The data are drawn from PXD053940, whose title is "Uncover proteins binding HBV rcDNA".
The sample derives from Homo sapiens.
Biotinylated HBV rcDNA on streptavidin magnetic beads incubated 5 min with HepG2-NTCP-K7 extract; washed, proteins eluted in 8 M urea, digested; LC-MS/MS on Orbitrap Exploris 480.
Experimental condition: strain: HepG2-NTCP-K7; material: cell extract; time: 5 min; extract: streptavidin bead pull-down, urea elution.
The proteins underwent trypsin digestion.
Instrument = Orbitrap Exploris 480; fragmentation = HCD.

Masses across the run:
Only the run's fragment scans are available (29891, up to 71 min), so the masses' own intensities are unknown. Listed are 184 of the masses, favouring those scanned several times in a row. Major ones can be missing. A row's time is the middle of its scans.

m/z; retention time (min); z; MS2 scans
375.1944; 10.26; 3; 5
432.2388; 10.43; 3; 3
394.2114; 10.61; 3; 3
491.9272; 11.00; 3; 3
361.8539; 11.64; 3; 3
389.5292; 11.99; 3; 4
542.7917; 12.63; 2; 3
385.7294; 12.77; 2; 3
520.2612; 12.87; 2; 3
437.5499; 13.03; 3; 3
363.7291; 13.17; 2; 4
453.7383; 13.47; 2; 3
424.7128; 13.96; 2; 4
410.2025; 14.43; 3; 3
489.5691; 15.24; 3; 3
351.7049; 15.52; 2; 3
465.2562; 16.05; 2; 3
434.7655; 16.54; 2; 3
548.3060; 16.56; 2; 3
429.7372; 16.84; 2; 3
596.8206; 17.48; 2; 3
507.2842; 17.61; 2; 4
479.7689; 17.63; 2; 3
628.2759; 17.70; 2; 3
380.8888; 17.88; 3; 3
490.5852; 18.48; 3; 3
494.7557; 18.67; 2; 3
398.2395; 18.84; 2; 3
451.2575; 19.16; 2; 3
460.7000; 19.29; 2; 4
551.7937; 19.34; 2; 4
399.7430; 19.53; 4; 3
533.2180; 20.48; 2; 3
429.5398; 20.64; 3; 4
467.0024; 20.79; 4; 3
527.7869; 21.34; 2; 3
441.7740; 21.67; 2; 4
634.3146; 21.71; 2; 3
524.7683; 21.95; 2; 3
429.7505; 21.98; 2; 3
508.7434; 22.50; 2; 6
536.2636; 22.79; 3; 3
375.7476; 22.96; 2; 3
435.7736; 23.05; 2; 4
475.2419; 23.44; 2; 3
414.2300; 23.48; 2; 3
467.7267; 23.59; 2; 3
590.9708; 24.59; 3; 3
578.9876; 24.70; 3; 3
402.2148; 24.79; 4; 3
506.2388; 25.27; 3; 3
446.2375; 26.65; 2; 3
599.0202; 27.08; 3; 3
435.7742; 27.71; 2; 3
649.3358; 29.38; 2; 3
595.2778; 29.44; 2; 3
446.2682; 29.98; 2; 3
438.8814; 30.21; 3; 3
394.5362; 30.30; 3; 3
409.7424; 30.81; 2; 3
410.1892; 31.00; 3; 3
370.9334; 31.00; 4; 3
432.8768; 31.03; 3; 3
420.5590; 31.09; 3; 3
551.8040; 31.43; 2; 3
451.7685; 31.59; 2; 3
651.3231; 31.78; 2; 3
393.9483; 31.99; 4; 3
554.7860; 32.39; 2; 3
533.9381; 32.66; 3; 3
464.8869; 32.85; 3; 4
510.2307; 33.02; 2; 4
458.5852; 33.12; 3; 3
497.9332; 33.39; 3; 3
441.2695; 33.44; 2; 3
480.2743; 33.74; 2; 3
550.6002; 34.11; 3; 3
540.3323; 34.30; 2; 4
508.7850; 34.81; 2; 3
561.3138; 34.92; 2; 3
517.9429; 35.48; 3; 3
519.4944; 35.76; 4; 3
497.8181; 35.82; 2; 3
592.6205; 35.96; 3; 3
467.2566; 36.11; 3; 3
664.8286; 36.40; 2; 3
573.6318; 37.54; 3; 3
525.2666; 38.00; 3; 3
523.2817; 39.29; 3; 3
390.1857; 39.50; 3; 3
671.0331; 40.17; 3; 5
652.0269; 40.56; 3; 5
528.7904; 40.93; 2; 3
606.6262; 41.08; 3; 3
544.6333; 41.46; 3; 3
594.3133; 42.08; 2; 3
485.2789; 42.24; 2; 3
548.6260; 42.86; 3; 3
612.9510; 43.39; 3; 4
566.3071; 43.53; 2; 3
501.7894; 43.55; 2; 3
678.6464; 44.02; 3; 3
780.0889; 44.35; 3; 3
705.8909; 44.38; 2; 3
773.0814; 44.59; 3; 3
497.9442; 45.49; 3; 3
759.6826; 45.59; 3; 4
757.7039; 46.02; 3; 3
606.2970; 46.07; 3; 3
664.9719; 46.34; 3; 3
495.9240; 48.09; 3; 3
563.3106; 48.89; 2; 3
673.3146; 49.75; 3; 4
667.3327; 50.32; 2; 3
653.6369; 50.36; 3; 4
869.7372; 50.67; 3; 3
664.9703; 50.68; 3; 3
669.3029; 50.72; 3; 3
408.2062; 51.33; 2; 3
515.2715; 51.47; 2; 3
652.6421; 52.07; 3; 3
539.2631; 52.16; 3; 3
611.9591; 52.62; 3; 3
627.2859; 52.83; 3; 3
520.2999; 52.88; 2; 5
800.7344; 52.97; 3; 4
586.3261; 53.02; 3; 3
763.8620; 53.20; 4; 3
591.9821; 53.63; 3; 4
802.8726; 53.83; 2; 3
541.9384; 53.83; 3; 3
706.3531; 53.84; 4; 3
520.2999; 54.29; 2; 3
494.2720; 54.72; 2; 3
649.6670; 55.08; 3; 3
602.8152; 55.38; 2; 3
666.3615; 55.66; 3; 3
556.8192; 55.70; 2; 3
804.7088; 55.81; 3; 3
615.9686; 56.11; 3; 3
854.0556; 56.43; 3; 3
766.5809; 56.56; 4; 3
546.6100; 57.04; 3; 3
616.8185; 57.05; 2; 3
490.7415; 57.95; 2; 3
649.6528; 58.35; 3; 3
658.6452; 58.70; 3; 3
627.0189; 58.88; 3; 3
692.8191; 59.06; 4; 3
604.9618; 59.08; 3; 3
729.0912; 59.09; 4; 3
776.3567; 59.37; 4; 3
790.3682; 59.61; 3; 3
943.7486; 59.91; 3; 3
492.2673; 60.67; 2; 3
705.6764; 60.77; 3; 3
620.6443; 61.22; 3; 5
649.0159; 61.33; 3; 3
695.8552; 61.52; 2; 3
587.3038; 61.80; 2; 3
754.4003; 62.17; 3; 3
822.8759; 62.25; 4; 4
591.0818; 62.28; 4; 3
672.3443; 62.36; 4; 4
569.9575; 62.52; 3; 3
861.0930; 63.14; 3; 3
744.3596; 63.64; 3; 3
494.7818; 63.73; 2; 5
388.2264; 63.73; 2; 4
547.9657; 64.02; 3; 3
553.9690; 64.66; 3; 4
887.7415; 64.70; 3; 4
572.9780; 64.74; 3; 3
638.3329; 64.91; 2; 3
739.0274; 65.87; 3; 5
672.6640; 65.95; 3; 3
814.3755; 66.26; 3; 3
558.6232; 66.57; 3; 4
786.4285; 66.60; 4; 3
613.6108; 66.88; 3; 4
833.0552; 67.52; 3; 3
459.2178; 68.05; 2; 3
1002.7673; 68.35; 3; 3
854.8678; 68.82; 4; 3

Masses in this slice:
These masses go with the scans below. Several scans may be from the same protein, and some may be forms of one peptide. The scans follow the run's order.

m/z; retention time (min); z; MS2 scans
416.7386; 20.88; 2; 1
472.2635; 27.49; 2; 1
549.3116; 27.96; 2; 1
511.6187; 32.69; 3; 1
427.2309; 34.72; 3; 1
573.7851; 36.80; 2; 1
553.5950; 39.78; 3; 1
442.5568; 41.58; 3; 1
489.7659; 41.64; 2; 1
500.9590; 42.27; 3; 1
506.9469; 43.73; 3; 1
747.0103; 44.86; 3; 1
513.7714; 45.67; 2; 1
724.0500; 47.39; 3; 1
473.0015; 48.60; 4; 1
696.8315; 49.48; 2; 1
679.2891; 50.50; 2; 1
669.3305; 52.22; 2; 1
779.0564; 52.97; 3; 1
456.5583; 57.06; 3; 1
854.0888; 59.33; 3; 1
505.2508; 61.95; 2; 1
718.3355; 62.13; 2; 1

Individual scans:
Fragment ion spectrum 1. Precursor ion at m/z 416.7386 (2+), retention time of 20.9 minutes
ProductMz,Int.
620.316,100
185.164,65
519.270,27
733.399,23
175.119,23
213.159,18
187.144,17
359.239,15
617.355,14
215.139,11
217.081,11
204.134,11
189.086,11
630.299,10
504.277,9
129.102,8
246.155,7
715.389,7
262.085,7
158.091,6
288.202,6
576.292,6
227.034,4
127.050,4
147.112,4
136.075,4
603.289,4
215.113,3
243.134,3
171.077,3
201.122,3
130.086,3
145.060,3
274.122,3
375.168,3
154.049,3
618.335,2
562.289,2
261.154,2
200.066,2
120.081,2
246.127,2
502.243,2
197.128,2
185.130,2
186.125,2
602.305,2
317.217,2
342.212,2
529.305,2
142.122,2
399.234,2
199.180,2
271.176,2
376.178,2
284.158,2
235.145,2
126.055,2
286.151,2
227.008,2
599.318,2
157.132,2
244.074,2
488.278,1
What each peak is: 158.091: y1-NH3; 175.119: y1; 185.164: a2; 187.144: internal LT-CO; 197.128: internal LT-H2O; 213.159: b2; 215.139: internal LT; 244.074: internal TC(cam)-H2O; 246.127: internal C(cam)L-CO; 246.155: y2; 262.085: internal TC(cam); 274.122: internal C(cam)L; 342.212: y3-NH3; 359.239: y3; 375.168: internal LTC(cam); 502.243: y4-NH3; 519.270: y4; 602.305: y5-H2O; 603.289: y5-NH3; 620.316: y5; 715.389: y6-H2O; 733.399: y6
Sequences that fit:
#1 VLTC(cam)LAR - firm

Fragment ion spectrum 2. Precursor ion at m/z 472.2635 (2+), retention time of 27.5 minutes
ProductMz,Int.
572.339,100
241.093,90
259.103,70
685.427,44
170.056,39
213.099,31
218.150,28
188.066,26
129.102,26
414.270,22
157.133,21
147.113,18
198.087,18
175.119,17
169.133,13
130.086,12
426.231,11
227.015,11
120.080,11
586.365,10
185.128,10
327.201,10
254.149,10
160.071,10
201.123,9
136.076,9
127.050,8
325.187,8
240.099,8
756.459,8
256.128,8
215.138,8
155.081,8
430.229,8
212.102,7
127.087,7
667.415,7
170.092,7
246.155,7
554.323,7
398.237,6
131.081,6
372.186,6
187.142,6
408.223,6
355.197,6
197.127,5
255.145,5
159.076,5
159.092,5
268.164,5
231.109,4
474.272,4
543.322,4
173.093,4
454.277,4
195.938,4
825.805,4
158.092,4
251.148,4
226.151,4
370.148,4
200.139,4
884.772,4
What each peak is: 127.087: internal GP-CO; 129.102: y1-H2O; 130.086: y1-NH3; 131.081: internal SA-CO; 147.113: y1; 155.081: internal GP; 157.133: internal AI-CO; 159.076: internal SA; 160.071: a2; 169.133: internal PV-CO; 170.056: b2-H2O; 185.128: internal AI; 187.142: internal IT-CO; 188.066: b2; 197.127: internal PV; 200.139: y2-H2O; 201.123: y2-NH3; 215.138: internal IT; 218.150: y2; 231.109: a3; 241.093: b3-H2O; 254.149: internal GPV; 256.128: internal TGP; 259.103: b3; 268.164: internal PVA; 325.187: internal GPVA; 355.197: internal TGPV; 372.186: b4; 414.270: y4; 554.323: y6-H2O; 572.339: y6; 667.415: y7-H2O; 685.427: y7; 756.459: y8
Sequences that fit:
#1 (carb)-GSAITGPVAK - good

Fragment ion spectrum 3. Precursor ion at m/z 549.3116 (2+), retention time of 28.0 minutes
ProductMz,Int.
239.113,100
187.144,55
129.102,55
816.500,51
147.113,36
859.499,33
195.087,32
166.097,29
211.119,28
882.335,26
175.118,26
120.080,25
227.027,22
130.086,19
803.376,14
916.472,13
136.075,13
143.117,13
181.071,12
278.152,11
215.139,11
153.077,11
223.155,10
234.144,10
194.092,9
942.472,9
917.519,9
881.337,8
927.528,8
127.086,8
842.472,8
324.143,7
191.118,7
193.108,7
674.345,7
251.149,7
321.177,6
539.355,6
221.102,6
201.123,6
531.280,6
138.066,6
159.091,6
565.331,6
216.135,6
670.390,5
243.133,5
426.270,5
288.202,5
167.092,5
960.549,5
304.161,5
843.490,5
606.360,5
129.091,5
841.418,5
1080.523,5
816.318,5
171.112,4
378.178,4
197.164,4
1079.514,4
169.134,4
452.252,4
What each peak is: 129.102: y1-H2O; 130.086: y1-NH3; 147.113: y1; 211.119: a2; 221.102: b2-H2O; 239.113: b2; 278.152: y2; 842.472: y7-NH3; 859.499: y7; 960.549: y8
Sequences that fit:
#1 HTPLSK(carb)LMK - fair

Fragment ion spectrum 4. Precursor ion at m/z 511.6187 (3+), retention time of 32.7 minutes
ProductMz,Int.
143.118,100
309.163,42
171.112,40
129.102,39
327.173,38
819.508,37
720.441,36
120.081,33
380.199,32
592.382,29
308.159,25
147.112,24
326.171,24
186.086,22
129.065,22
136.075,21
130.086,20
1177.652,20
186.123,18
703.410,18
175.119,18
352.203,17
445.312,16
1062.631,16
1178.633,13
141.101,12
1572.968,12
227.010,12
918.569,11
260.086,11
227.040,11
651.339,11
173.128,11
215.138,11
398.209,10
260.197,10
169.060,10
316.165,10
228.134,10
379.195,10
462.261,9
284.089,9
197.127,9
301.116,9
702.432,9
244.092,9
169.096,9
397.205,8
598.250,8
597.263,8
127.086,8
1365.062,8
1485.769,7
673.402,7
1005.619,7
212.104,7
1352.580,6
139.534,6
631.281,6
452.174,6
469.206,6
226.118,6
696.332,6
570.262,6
What each peak is: 120.081: imm(F); 129.065: internal AG; 129.102: y1-H2O; 130.086: y1-NH3; 143.118: a2; 147.112: y1; 171.112: b2; 186.086: internal GQ; 228.134: b3; 244.092: internal QD; 260.086: internal DGS; 260.197: y2; 301.116: internal GQD; 445.312: y3; 592.382: y4; 597.263: b7-H2O; 598.250: b7-NH3; 696.332: b8-H2O; 703.410: y5-NH3; 720.441: y5; 819.508: y6; 918.569: y7; 1005.619: y8; 1062.631: y9; 1177.652: y10
Sequences that fit:
#1 VAGQDGSVVQFK(cam)IK - good

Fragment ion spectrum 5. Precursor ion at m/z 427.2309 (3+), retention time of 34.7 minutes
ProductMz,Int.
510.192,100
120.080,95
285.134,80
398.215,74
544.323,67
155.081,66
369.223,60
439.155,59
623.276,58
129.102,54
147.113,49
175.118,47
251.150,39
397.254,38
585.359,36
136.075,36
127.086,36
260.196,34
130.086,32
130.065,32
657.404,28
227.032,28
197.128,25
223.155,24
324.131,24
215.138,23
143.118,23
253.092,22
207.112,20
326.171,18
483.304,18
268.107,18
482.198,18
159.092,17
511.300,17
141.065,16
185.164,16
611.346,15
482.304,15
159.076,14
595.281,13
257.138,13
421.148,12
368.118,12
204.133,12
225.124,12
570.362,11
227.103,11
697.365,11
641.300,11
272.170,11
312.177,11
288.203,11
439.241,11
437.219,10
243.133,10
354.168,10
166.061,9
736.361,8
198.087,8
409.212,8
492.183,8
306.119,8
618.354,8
What each peak is: 120.080: imm(F); 129.102: y1-H2O; 130.086: y1-NH3; 147.113: y1; 159.076: a2; 260.196: y2; 306.119: b3-H2O; 324.131: b3; 368.118: internal DHD; 397.254: y3; 398.215: internal LFH; 421.148: b4-H2O; 439.155: b4; 482.198: a5; 492.183: b5-H2O; 510.192: b5; 511.300: internal LLFH; 544.323: y4; 595.281: a6; 623.276: b6; 657.404: y5; 736.361: b7
Sequences that fit:
#1 ADHDALLFHLK - firm

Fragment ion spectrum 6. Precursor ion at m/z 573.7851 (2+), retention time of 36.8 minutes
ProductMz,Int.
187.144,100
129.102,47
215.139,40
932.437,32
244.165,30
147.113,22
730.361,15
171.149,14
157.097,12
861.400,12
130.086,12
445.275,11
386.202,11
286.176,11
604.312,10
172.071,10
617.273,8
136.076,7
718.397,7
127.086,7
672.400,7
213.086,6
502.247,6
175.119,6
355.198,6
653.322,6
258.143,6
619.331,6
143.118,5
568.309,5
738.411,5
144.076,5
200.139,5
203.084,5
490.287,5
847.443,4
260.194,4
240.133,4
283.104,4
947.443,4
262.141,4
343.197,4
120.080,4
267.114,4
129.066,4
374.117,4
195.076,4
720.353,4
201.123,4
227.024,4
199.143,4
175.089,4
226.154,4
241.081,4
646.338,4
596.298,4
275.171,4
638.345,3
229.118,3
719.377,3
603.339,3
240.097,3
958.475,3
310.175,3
What each peak is: 129.102: y1-H2O; 130.086: y1-NH3; 147.113: y1; 175.089: internal AM-CO; 187.144: a2; 201.123: internal LD-CO; 203.084: internal AM; 215.139: b2; 226.154: y2-H2O; 229.118: internal LD; 244.165: y2; 286.176: b3; 355.198: y3-H2O; 374.117: internal DEE; 502.247: y4; 617.273: y5; 730.361: y6; 861.400: y7; 932.437: y8
Sequences that fit:
#1 TLAMLDEEPK - good

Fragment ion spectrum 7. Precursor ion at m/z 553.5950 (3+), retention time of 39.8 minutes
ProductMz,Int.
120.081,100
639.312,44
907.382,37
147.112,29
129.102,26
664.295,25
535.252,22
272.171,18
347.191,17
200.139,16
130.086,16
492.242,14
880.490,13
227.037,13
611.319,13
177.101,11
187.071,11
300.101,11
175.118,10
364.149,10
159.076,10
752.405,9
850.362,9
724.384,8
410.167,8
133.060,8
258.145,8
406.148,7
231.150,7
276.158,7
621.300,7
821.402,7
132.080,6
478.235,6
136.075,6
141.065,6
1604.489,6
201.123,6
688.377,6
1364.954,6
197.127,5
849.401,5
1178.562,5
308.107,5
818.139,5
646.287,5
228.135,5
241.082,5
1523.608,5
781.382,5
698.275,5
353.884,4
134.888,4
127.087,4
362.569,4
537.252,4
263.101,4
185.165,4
What each peak is: 120.081: imm(F); 129.102: y1-H2O; 130.086: y1-NH3; 147.112: y1; 159.076: internal GE-CO; 187.071: internal GE; 228.135: internal IGG; 258.145: y2-H2O; 263.101: internal DF; 276.158: y2; 347.191: y3; 364.149: internal TDF; 410.167: internal DFF; 478.235: y4; 492.242: b4; 535.252: y5; 611.319: a5; 621.300: b5-H2O; 639.312: b5; 646.287: y6-H2O; 664.295: y6; 752.405: b6; 849.401: b8-NH3; 850.362: y8; 907.382: y9
Sequences that fit:
#1 KTDFFIGGEEGMAEK - firm

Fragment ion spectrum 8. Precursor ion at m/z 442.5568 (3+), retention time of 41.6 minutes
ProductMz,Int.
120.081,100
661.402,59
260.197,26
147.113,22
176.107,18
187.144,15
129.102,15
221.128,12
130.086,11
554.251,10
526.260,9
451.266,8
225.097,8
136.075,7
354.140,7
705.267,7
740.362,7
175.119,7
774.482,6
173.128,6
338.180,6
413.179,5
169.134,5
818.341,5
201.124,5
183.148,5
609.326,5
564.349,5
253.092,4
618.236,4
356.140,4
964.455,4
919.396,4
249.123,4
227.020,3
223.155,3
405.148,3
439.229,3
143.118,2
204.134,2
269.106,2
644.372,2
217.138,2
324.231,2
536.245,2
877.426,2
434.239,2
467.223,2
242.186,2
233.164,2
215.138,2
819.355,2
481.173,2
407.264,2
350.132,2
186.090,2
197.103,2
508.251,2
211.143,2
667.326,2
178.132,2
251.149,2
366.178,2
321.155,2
What each peak is: 120.081: imm(F); 129.102: y1-H2O; 130.086: y1-NH3; 136.075: imm(Y); 147.113: y1; 173.128: internal IS-CO; 187.144: internal TI-CO; 197.103: internal SH-CO; 201.124: internal IS; 215.138: internal TI; 221.128: a2; 225.097: internal SH; 242.186: y2-H2O; 249.123: b2; 260.197: y2; 269.106: internal HM; 338.180: internal ISH; 350.132: internal YAD; 356.140: internal SHM; 439.229: internal TISH; 481.173: internal MYAD; 609.326: y5; 740.362: y6; 877.426: y7; 964.455: y8
Sequences that fit:
#1 FTISHMYADIK - firm

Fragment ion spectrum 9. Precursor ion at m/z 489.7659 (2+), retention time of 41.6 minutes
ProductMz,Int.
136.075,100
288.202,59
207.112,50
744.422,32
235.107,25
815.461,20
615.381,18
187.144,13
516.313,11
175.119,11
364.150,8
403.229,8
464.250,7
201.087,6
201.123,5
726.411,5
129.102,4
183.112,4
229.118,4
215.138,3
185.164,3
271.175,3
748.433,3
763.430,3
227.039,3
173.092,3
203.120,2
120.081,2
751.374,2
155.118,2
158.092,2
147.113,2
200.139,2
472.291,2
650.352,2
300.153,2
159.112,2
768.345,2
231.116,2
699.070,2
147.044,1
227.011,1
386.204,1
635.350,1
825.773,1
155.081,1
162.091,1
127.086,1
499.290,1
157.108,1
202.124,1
What each peak is: 136.075: imm(Y); 157.108: y1-H2O; 158.092: y1-NH3; 173.092: internal AE-CO; 175.119: y1; 201.087: internal AE; 201.123: internal EV-CO; 202.124: internal EV-CO M+1; 207.112: a2; 229.118: internal EV; 235.107: b2; 271.175: y2-NH3; 288.202: y2; 300.153: internal AEV; 364.150: b3; 386.204: y3-NH3; 403.229: y3; 499.290: y4-NH3; 516.313: y4; 615.381: y5; 726.411: y6-H2O; 744.422: y6; 815.461: y7
Sequences that fit:
#1 YAEVLDLR - firm

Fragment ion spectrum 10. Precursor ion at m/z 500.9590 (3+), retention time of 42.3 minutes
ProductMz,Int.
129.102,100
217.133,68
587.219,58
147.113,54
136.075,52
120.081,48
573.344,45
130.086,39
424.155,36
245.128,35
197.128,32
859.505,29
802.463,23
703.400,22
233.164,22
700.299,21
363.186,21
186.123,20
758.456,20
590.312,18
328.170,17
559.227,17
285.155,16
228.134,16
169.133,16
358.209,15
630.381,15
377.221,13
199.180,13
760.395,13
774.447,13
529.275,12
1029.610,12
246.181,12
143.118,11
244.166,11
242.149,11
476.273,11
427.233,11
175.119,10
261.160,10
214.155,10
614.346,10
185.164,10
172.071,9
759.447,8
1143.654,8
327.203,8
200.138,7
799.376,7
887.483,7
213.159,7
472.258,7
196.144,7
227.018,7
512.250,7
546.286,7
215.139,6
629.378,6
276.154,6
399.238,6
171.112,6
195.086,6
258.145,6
What each peak is: 120.081: imm(F); 129.102: y1-H2O; 130.086: y1-NH3; 147.113: y1; 217.133: a2; 245.128: b2; 246.181: y2; 285.155: internal LNG; 328.170: internal PVM; 358.209: b3; 377.221: y3; 472.258: b4; 512.250: b5-NH3; 529.275: b5; 573.344: y5; 758.456: y7; 859.505: y8; 1029.610: y10; 1143.654: y11
Sequences that fit:
#1 PFLNGLTGKPVMVK - firm

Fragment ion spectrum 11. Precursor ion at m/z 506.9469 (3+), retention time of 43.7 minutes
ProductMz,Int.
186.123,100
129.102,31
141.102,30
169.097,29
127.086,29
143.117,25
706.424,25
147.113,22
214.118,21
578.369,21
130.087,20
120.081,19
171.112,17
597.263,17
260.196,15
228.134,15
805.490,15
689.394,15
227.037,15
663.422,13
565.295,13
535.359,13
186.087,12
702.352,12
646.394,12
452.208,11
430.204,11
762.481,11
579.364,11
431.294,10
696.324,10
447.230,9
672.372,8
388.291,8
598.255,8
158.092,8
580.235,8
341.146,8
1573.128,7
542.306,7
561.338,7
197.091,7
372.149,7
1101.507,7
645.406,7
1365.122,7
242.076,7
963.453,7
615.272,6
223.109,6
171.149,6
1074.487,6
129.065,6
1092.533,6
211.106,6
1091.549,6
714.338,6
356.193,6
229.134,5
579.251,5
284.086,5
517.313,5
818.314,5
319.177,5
Compared with scan 4, this peptide measures about 14.02 Da lighter. Recurring here: that scan's b2, b3, y1 and y2. Shifted by that mass: scan 4's y3 to 431.294, y4 to 578.369, y5 to 706.424, y6 to 805.490.
What each peak is: 120.081: imm(F); 129.102: y1-H2O; 130.087: y1-NH3; 143.117: a2; 147.113: y1; 171.112: b2; 228.134: b3; 260.196: y2; 356.193: b4; 372.149: internal AGQD; 431.294: y3; 561.338: y4-NH3; 578.369: y4; 597.263: b7-H2O; 615.272: b7; 689.394: y5-NH3; 696.324: b8-H2O; 706.424: y5; 714.338: b8; 805.490: y6
Sequences that fit:
#1 VAGQDGSVVQFK(carb)IK - good

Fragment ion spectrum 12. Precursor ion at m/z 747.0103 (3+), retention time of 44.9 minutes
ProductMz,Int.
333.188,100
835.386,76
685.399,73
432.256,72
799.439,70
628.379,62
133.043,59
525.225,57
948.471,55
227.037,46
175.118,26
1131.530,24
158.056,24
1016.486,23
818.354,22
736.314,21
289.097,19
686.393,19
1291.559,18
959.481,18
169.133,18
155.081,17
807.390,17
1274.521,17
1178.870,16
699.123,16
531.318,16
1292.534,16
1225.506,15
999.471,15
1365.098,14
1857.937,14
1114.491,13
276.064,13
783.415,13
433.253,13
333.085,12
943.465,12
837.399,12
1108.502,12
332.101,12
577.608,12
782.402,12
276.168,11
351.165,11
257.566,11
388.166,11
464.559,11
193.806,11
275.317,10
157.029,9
What each peak is: 133.043: imm(C(cam)); 155.081: internal GP; 158.056: b1; 175.118: y1; 276.064: internal C(cam)D; 276.168: y2; 289.097: b2; 332.101: internal GC(cam)N; 333.085: internal C(cam)DG; 333.188: y3; 388.166: b3; 432.256: y4; 525.225: b4; 531.318: y5; 628.379: y6; 685.399: y7; 736.314: b6; 782.402: y8-NH3; 799.439: y8; 807.390: a7; 818.354: b7-NH3; 835.386: b7; 948.471: b8; 959.481: y9; 999.471: y10-NH3; 1016.486: y10; 1108.502: b9; 1114.491: y11-NH3; 1131.530: y11; 1274.521: y12-NH3; 1291.559: y12
Sequences that fit:
#1 (carb)-NMVHPNVIC(cam)DGC(cam)NGPVVGTR - good

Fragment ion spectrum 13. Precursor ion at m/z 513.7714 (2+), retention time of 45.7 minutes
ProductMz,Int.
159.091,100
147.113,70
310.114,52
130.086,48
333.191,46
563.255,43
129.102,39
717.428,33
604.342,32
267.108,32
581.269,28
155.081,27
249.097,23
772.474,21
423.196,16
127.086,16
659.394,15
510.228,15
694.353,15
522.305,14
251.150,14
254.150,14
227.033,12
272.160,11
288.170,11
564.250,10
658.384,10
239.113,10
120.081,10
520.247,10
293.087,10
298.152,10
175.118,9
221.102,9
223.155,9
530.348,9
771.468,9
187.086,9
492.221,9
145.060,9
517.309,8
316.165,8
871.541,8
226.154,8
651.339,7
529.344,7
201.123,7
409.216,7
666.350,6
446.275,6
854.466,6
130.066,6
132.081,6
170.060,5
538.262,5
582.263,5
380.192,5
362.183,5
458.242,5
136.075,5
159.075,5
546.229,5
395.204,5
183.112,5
What each peak is: 129.102: y1-H2O; 130.086: y1-NH3; 145.060: a1; 147.113: y1; 159.075: internal SA; 159.091: imm(W); 183.112: internal LS-H2O; 201.123: internal LS; 223.155: internal HL-CO; 251.150: internal HL; 254.150: internal LSA-H2O; 272.160: internal LSA; 310.114: b2; 316.165: y2-NH3; 333.191: y2; 395.204: a3; 409.216: internal HLSA; 423.196: b3; 446.275: y3; 492.221: b4-H2O; 510.228: b4; 517.309: y4; 563.255: b5-H2O; 581.269: b5; 604.342: y5; 666.350: a6; 694.353: b6; 717.428: y6
Sequences that fit:
#1 (carb)-EHLSALWK - good

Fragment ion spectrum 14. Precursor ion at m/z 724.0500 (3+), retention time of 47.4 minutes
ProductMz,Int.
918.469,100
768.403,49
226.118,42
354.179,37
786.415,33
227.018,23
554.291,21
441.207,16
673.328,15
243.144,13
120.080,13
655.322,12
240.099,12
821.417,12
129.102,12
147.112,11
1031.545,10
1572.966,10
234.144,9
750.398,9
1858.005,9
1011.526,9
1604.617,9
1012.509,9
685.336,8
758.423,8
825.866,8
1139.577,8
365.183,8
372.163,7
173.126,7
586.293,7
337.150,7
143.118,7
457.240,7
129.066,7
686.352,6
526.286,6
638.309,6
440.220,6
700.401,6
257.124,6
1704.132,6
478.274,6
What each peak is: 120.080: imm(F); 129.102: y1-H2O; 147.112: y1; 226.118: internal PQ; 234.144: y2; 257.124: internal QQ; 365.183: y3; 372.163: b3; 441.207: internal PSQQ; 457.240: internal SQQL; 478.274: y4; 554.291: internal PSQQL; 586.293: b5; 655.322: b6-H2O; 673.328: b6; 768.403: b7-H2O; 786.415: b7; 821.417: y7; 918.469: y8; 1011.526: b9; 1012.509: b18++; 1031.545: y9; 1139.577: b10
Sequences that fit:
#1 FSHLTSLPQQLPSQQLMSK - firm

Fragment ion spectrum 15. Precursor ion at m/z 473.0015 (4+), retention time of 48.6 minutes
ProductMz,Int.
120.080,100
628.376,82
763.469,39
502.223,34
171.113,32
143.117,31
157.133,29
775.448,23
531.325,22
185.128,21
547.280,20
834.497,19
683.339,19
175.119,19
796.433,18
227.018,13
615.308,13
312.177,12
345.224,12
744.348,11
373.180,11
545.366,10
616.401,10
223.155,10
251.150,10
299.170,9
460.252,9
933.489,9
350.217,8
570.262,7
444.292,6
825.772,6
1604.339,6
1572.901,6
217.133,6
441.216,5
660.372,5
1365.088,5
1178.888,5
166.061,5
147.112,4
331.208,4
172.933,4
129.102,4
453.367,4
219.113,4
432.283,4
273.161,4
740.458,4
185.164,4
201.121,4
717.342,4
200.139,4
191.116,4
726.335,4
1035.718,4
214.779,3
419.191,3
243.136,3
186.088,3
What each peak is: 175.119: y1; 312.177: y2; 350.217: internal VIH; 373.180: b3; 441.216: y3; 502.223: b4; 547.280: b9++; 570.262: y4; 615.308: b5; 660.372: b11++; 683.339: y5; 726.335: b6-H2O; 744.348: b6; 796.433: y6; 933.489: y7
Sequences that fit:
#1 TRDELEVIHLIEEHR - firm

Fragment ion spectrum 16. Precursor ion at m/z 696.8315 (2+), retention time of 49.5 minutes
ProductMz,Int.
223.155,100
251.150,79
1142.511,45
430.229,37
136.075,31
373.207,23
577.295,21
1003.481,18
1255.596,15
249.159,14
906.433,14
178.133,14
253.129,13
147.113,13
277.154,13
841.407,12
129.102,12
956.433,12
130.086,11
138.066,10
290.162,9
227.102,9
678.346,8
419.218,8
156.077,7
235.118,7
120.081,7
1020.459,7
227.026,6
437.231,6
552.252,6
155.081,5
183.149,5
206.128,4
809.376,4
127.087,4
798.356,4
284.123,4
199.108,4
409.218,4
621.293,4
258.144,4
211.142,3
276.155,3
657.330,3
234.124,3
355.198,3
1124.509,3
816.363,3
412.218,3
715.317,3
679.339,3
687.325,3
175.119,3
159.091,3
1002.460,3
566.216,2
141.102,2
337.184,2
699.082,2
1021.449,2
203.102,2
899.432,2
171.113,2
What each peak is: 120.081: imm(F); 127.087: internal GP-CO; 129.102: y1-H2O; 130.086: y1-NH3; 136.075: imm(Y); 147.113: y1; 155.081: internal GP; 159.091: imm(W); 199.108: internal PE-CO; 223.155: a2; 227.102: internal PE; 251.150: b2; 258.144: y2-H2O; 276.155: y2; 284.123: internal GPE; 355.198: y3-H2O; 373.207: y3; 412.218: y4-H2O; 419.218: b3-H2O; 430.229: y4; 437.231: b3; 552.252: b4; 577.295: y5; 678.346: y6; 687.325: a5; 715.317: b5; 798.356: b6-H2O; 816.363: b6; 841.407: y7; 956.433: y8; 1020.459: b8; 1124.509: y9-H2O; 1142.511: y9; 1255.596: y10
Sequences that fit:
#1 HLWDYTFGPEK - firm
Probably co-isolated: LYLPPSTPDFSR, charge 2, m/z 696.86; its peaks: 175.119: y1; 277.154: b2; 409.218: y3; 621.293: y5; 809.376: y7; 906.433: y8; 1003.481: y9

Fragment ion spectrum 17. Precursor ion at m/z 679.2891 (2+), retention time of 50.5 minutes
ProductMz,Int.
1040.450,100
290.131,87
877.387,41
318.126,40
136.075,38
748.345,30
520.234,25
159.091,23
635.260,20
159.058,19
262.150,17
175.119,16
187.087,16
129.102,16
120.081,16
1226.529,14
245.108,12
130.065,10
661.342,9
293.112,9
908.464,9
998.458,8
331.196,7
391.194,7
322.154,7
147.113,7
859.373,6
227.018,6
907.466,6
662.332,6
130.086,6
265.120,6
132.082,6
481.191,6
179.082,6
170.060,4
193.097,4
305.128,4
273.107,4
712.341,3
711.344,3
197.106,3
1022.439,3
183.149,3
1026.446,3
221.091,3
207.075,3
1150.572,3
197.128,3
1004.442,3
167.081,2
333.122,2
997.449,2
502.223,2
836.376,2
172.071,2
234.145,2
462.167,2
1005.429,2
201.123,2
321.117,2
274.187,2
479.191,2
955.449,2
What each peak is: 136.075: imm(Y); 159.091: imm(W); 175.119: y1; 262.150: y2; 265.120: internal YE-CO; 290.131: a2; 293.112: internal YE; 318.126: b2; 391.194: y3; 479.191: internal WYE; 481.191: b3; 502.223: y4-H2O; 520.234: y4; 635.260: y5; 748.345: y6; 859.373: y7-H2O; 877.387: y7; 1022.439: y8-H2O; 1040.450: y8; 1226.529: y9
Sequences that fit:
#1 MWYELDEESR - firm

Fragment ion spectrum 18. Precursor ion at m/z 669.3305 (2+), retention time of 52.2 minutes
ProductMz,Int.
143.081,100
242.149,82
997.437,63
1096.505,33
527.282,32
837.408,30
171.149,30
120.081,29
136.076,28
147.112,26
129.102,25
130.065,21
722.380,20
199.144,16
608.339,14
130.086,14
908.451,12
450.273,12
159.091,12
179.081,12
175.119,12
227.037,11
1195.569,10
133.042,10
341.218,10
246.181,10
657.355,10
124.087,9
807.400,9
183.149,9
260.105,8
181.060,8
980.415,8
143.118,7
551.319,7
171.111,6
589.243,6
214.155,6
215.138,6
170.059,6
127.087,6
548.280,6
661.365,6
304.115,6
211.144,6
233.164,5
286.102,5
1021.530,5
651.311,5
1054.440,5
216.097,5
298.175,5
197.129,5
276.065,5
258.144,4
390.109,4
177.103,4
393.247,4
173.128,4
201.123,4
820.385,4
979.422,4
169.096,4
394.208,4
What each peak is: 120.081: imm(F); 129.102: y1-H2O; 130.086: y1-NH3; 133.042: imm(C(cam)); 143.081: b1; 147.112: y1; 171.149: internal VV-CO; 199.144: internal VV; 214.155: a2; 216.097: internal GTG; 242.149: b2; 246.181: y2; 260.105: internal VC(cam); 276.065: internal C(cam)D; 341.218: b3; 390.109: internal C(cam)DN; 393.247: y3; 450.273: y4; 551.319: y5; 608.339: y6; 722.380: y7; 820.385: y8-NH3; 837.408: y8; 979.422: y9-H2O; 980.415: y9-NH3; 997.437: y9; 1096.505: y10; 1195.569: y11
Sequences that fit:
#1 (carb)-VVVC(cam)DNGTGFVK - good

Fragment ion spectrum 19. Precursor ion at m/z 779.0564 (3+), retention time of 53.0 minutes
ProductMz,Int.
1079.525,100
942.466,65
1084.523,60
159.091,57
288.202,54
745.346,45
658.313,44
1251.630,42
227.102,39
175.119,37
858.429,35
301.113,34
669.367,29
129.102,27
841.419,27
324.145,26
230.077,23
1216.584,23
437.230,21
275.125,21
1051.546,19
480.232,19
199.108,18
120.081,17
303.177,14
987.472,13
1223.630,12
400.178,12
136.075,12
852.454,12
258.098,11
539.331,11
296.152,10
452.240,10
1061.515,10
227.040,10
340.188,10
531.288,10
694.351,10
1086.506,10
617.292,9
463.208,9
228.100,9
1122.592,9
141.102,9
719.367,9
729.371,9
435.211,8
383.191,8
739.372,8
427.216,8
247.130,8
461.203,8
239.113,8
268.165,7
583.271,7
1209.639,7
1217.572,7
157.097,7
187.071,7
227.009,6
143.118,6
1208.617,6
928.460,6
What each peak is: 175.119: y1; 230.077: b2; 268.165: internal PGL; 301.113: b3; 303.177: y2; 340.188: internal PEL; 383.191: internal PGLD; 400.178: b4; 427.216: internal PELS; 583.271: internal PGLDAE; 658.313: y5; 669.367: b6; 739.372: b14++; 745.346: y6; 858.429: y7; 987.472: y8; 1051.546: b10; 1084.523: y9; 1122.592: b11; 1223.630: a12; 1251.630: b12
Sequences that fit:
#1 (carb)-GEAVLRPGLDAEPELSPEEQR - fair

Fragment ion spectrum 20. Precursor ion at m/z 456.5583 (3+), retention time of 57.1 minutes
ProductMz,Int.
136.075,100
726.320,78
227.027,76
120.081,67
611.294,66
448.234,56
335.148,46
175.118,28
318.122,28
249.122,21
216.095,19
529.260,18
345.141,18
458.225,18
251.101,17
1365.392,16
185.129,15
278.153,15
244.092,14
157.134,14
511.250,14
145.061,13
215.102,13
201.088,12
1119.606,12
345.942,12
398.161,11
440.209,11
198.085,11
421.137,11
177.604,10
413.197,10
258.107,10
What each peak is: 136.075: imm(Y); 145.061: b2; 157.134: internal LA-CO; 175.118: y1; 185.129: internal LA; 198.085: b3-H2O; 201.088: internal AE; 216.095: b3; 258.107: internal GAE; 318.122: y2-NH3; 335.148: y2; 345.141: b4; 440.209: b5-H2O; 448.234: y3; 458.225: b5; 511.250: b6-H2O; 529.260: b6; 611.294: y4; 726.320: y5
Sequences that fit:
#1 SGAELALDYLC(cam)R - firm

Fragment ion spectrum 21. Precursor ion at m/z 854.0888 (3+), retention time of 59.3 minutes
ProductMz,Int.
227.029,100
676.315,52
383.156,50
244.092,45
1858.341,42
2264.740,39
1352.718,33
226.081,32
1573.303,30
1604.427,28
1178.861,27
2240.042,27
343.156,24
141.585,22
What each peak is: 226.081: b2-H2O; 244.092: b2; 343.156: b3; 383.156: b4-NH3; 676.315: y6
Sequences that fit:
#1 QDVGISAAFLADVRPQTDGC(cam)NGLR - tentative

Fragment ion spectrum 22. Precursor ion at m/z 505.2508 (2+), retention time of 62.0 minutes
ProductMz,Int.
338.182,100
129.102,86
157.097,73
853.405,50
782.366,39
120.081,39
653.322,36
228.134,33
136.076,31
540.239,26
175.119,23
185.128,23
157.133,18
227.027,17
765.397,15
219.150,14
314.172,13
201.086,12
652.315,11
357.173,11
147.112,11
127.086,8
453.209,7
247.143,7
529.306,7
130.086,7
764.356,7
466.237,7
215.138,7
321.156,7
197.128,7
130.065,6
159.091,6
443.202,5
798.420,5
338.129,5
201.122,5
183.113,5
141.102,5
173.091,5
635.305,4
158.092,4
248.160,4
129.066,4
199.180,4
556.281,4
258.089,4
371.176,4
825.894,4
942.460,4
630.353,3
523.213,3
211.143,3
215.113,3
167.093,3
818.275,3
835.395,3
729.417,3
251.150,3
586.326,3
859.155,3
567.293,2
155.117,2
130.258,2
What each peak is: 129.102: a1; 136.076: imm(Y); 157.097: b1; 158.092: y1-NH3; 173.091: internal AE-CO; 175.119: y1; 183.113: internal LS-H2O; 201.086: internal AE; 201.122: internal LS; 228.134: b2; 314.172: internal AEL; 321.156: y2-NH3; 338.182: y2; 357.173: b3; 453.209: y3; 523.213: y4-NH3; 540.239: y4; 635.305: y5-H2O; 653.322: y5; 764.356: y6-H2O; 782.366: y6; 853.405: y7
Sequences that fit:
#1 (carb)-LAELSDYR - good

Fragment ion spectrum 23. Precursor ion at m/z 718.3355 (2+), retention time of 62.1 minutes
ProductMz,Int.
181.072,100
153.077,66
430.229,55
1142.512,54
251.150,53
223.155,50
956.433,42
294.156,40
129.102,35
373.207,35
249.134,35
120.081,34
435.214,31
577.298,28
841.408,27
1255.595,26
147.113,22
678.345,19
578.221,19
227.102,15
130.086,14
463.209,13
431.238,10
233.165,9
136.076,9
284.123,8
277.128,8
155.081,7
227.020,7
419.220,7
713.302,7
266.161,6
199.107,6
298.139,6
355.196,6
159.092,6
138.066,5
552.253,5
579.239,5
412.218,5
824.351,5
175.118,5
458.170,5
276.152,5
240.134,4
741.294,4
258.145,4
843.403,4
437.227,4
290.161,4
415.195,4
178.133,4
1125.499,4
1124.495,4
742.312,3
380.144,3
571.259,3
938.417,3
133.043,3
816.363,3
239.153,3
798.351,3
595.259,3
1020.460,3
Against scan 16, this peptide measures about 43.01 Da heavier. Recurring here: scan 16's y3, y4, y5, y6, y7, y8, y9 and y10. Moved by the same mass: that scan's b2 to 294.156, b4 to 595.259.
What each peak is: 120.081: imm(F); 129.102: y1-H2O; 130.086: y1-NH3; 136.076: imm(Y); 147.113: y1; 153.077: a1; 155.081: internal GP; 159.092: imm(W); 181.072: b1; 199.107: internal PE-CO; 227.102: internal PE; 258.145: y2-H2O; 266.161: a2; 276.152: y2; 284.123: internal GPE; 294.156: b2; 355.196: y3-H2O; 373.207: y3; 380.144: internal DYT; 412.218: y4-H2O; 415.195: internal LWD; 430.229: y4; 577.298: y5; 595.259: b4; 678.345: y6; 841.408: y7; 938.417: y8-H2O; 956.433: y8; 1124.495: y9-H2O; 1125.499: y9-H2O M+1; 1142.512: y9; 1255.595: y10
Sequences that fit:
#1 (carb)-HLWDYTFGPEK - good

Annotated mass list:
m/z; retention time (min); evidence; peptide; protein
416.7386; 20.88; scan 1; VLTC(cam)LAR; POLR1A
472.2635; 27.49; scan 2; (carb)-GSAITGPVAK; RPL23
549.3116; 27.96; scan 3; HTPLSK(carb)LMK (uncertain); SUMO2 (or a close relative), if the peptide is right
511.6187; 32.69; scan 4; VAGQDGSVVQFK(cam)IK; SUMO2 (or a close relative)
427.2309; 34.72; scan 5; ADHDALLFHLK; ASGR2
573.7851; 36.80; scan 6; TLAMLDEEPK; RFC1
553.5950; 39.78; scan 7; KTDFFIGGEEGMAEK; NUDC
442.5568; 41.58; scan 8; FTISHMYADIK; GTF2H1
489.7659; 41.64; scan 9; YAEVLDLR; POLR1A
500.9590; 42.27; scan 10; PFLNGLTGKPVMVK; SNRPF
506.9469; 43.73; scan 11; VAGQDGSVVQFK(carb)IK; SUMO2 (or a close relative)
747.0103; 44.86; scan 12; (carb)-NMVHPNVIC(cam)DGC(cam)NGPVVGTR; SQSTM1
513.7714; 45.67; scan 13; (carb)-EHLSALWK; POLR1A
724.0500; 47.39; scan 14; FSHLTSLPQQLPSQQLMSK; LARP1
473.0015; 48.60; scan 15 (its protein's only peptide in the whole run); TRDELEVIHLIEEHR; RO60 (rests on one peptide)
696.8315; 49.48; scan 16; HLWDYTFGPEK; ACTR2
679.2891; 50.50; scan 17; MWYELDEESR; POLR1A
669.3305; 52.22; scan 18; (carb)-VVVC(cam)DNGTGFVK; ACTR2
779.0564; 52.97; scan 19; (carb)-GEAVLRPGLDAEPELSPEEQR (uncertain); CHLSN, if the peptide is right
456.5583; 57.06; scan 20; SGAELALDYLC(cam)R; CHLSN
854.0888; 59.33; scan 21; QDVGISAAFLADVRPQTDGC(cam)NGLR (uncertain); GTF2H1, if the peptide is right
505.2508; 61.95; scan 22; (carb)-LAELSDYR; RBM14
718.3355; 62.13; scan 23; (carb)-HLWDYTFGPEK; ACTR2

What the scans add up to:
- Scans 1, 9, 13 and 17: 4 peptides of DNA-directed RNA polymerase I subunit RPA1 (POLR1A, O95602). These scans cover residues 263-270, 777-783, 1123-1132 and 1591-1598 of its 1720 residues.
- Scans 16, 18 and 23: 2 peptides of Actin-related protein 2 (ACTR2, P61160). These scans cover residues 8-19 and 87-97 of its 394 residues.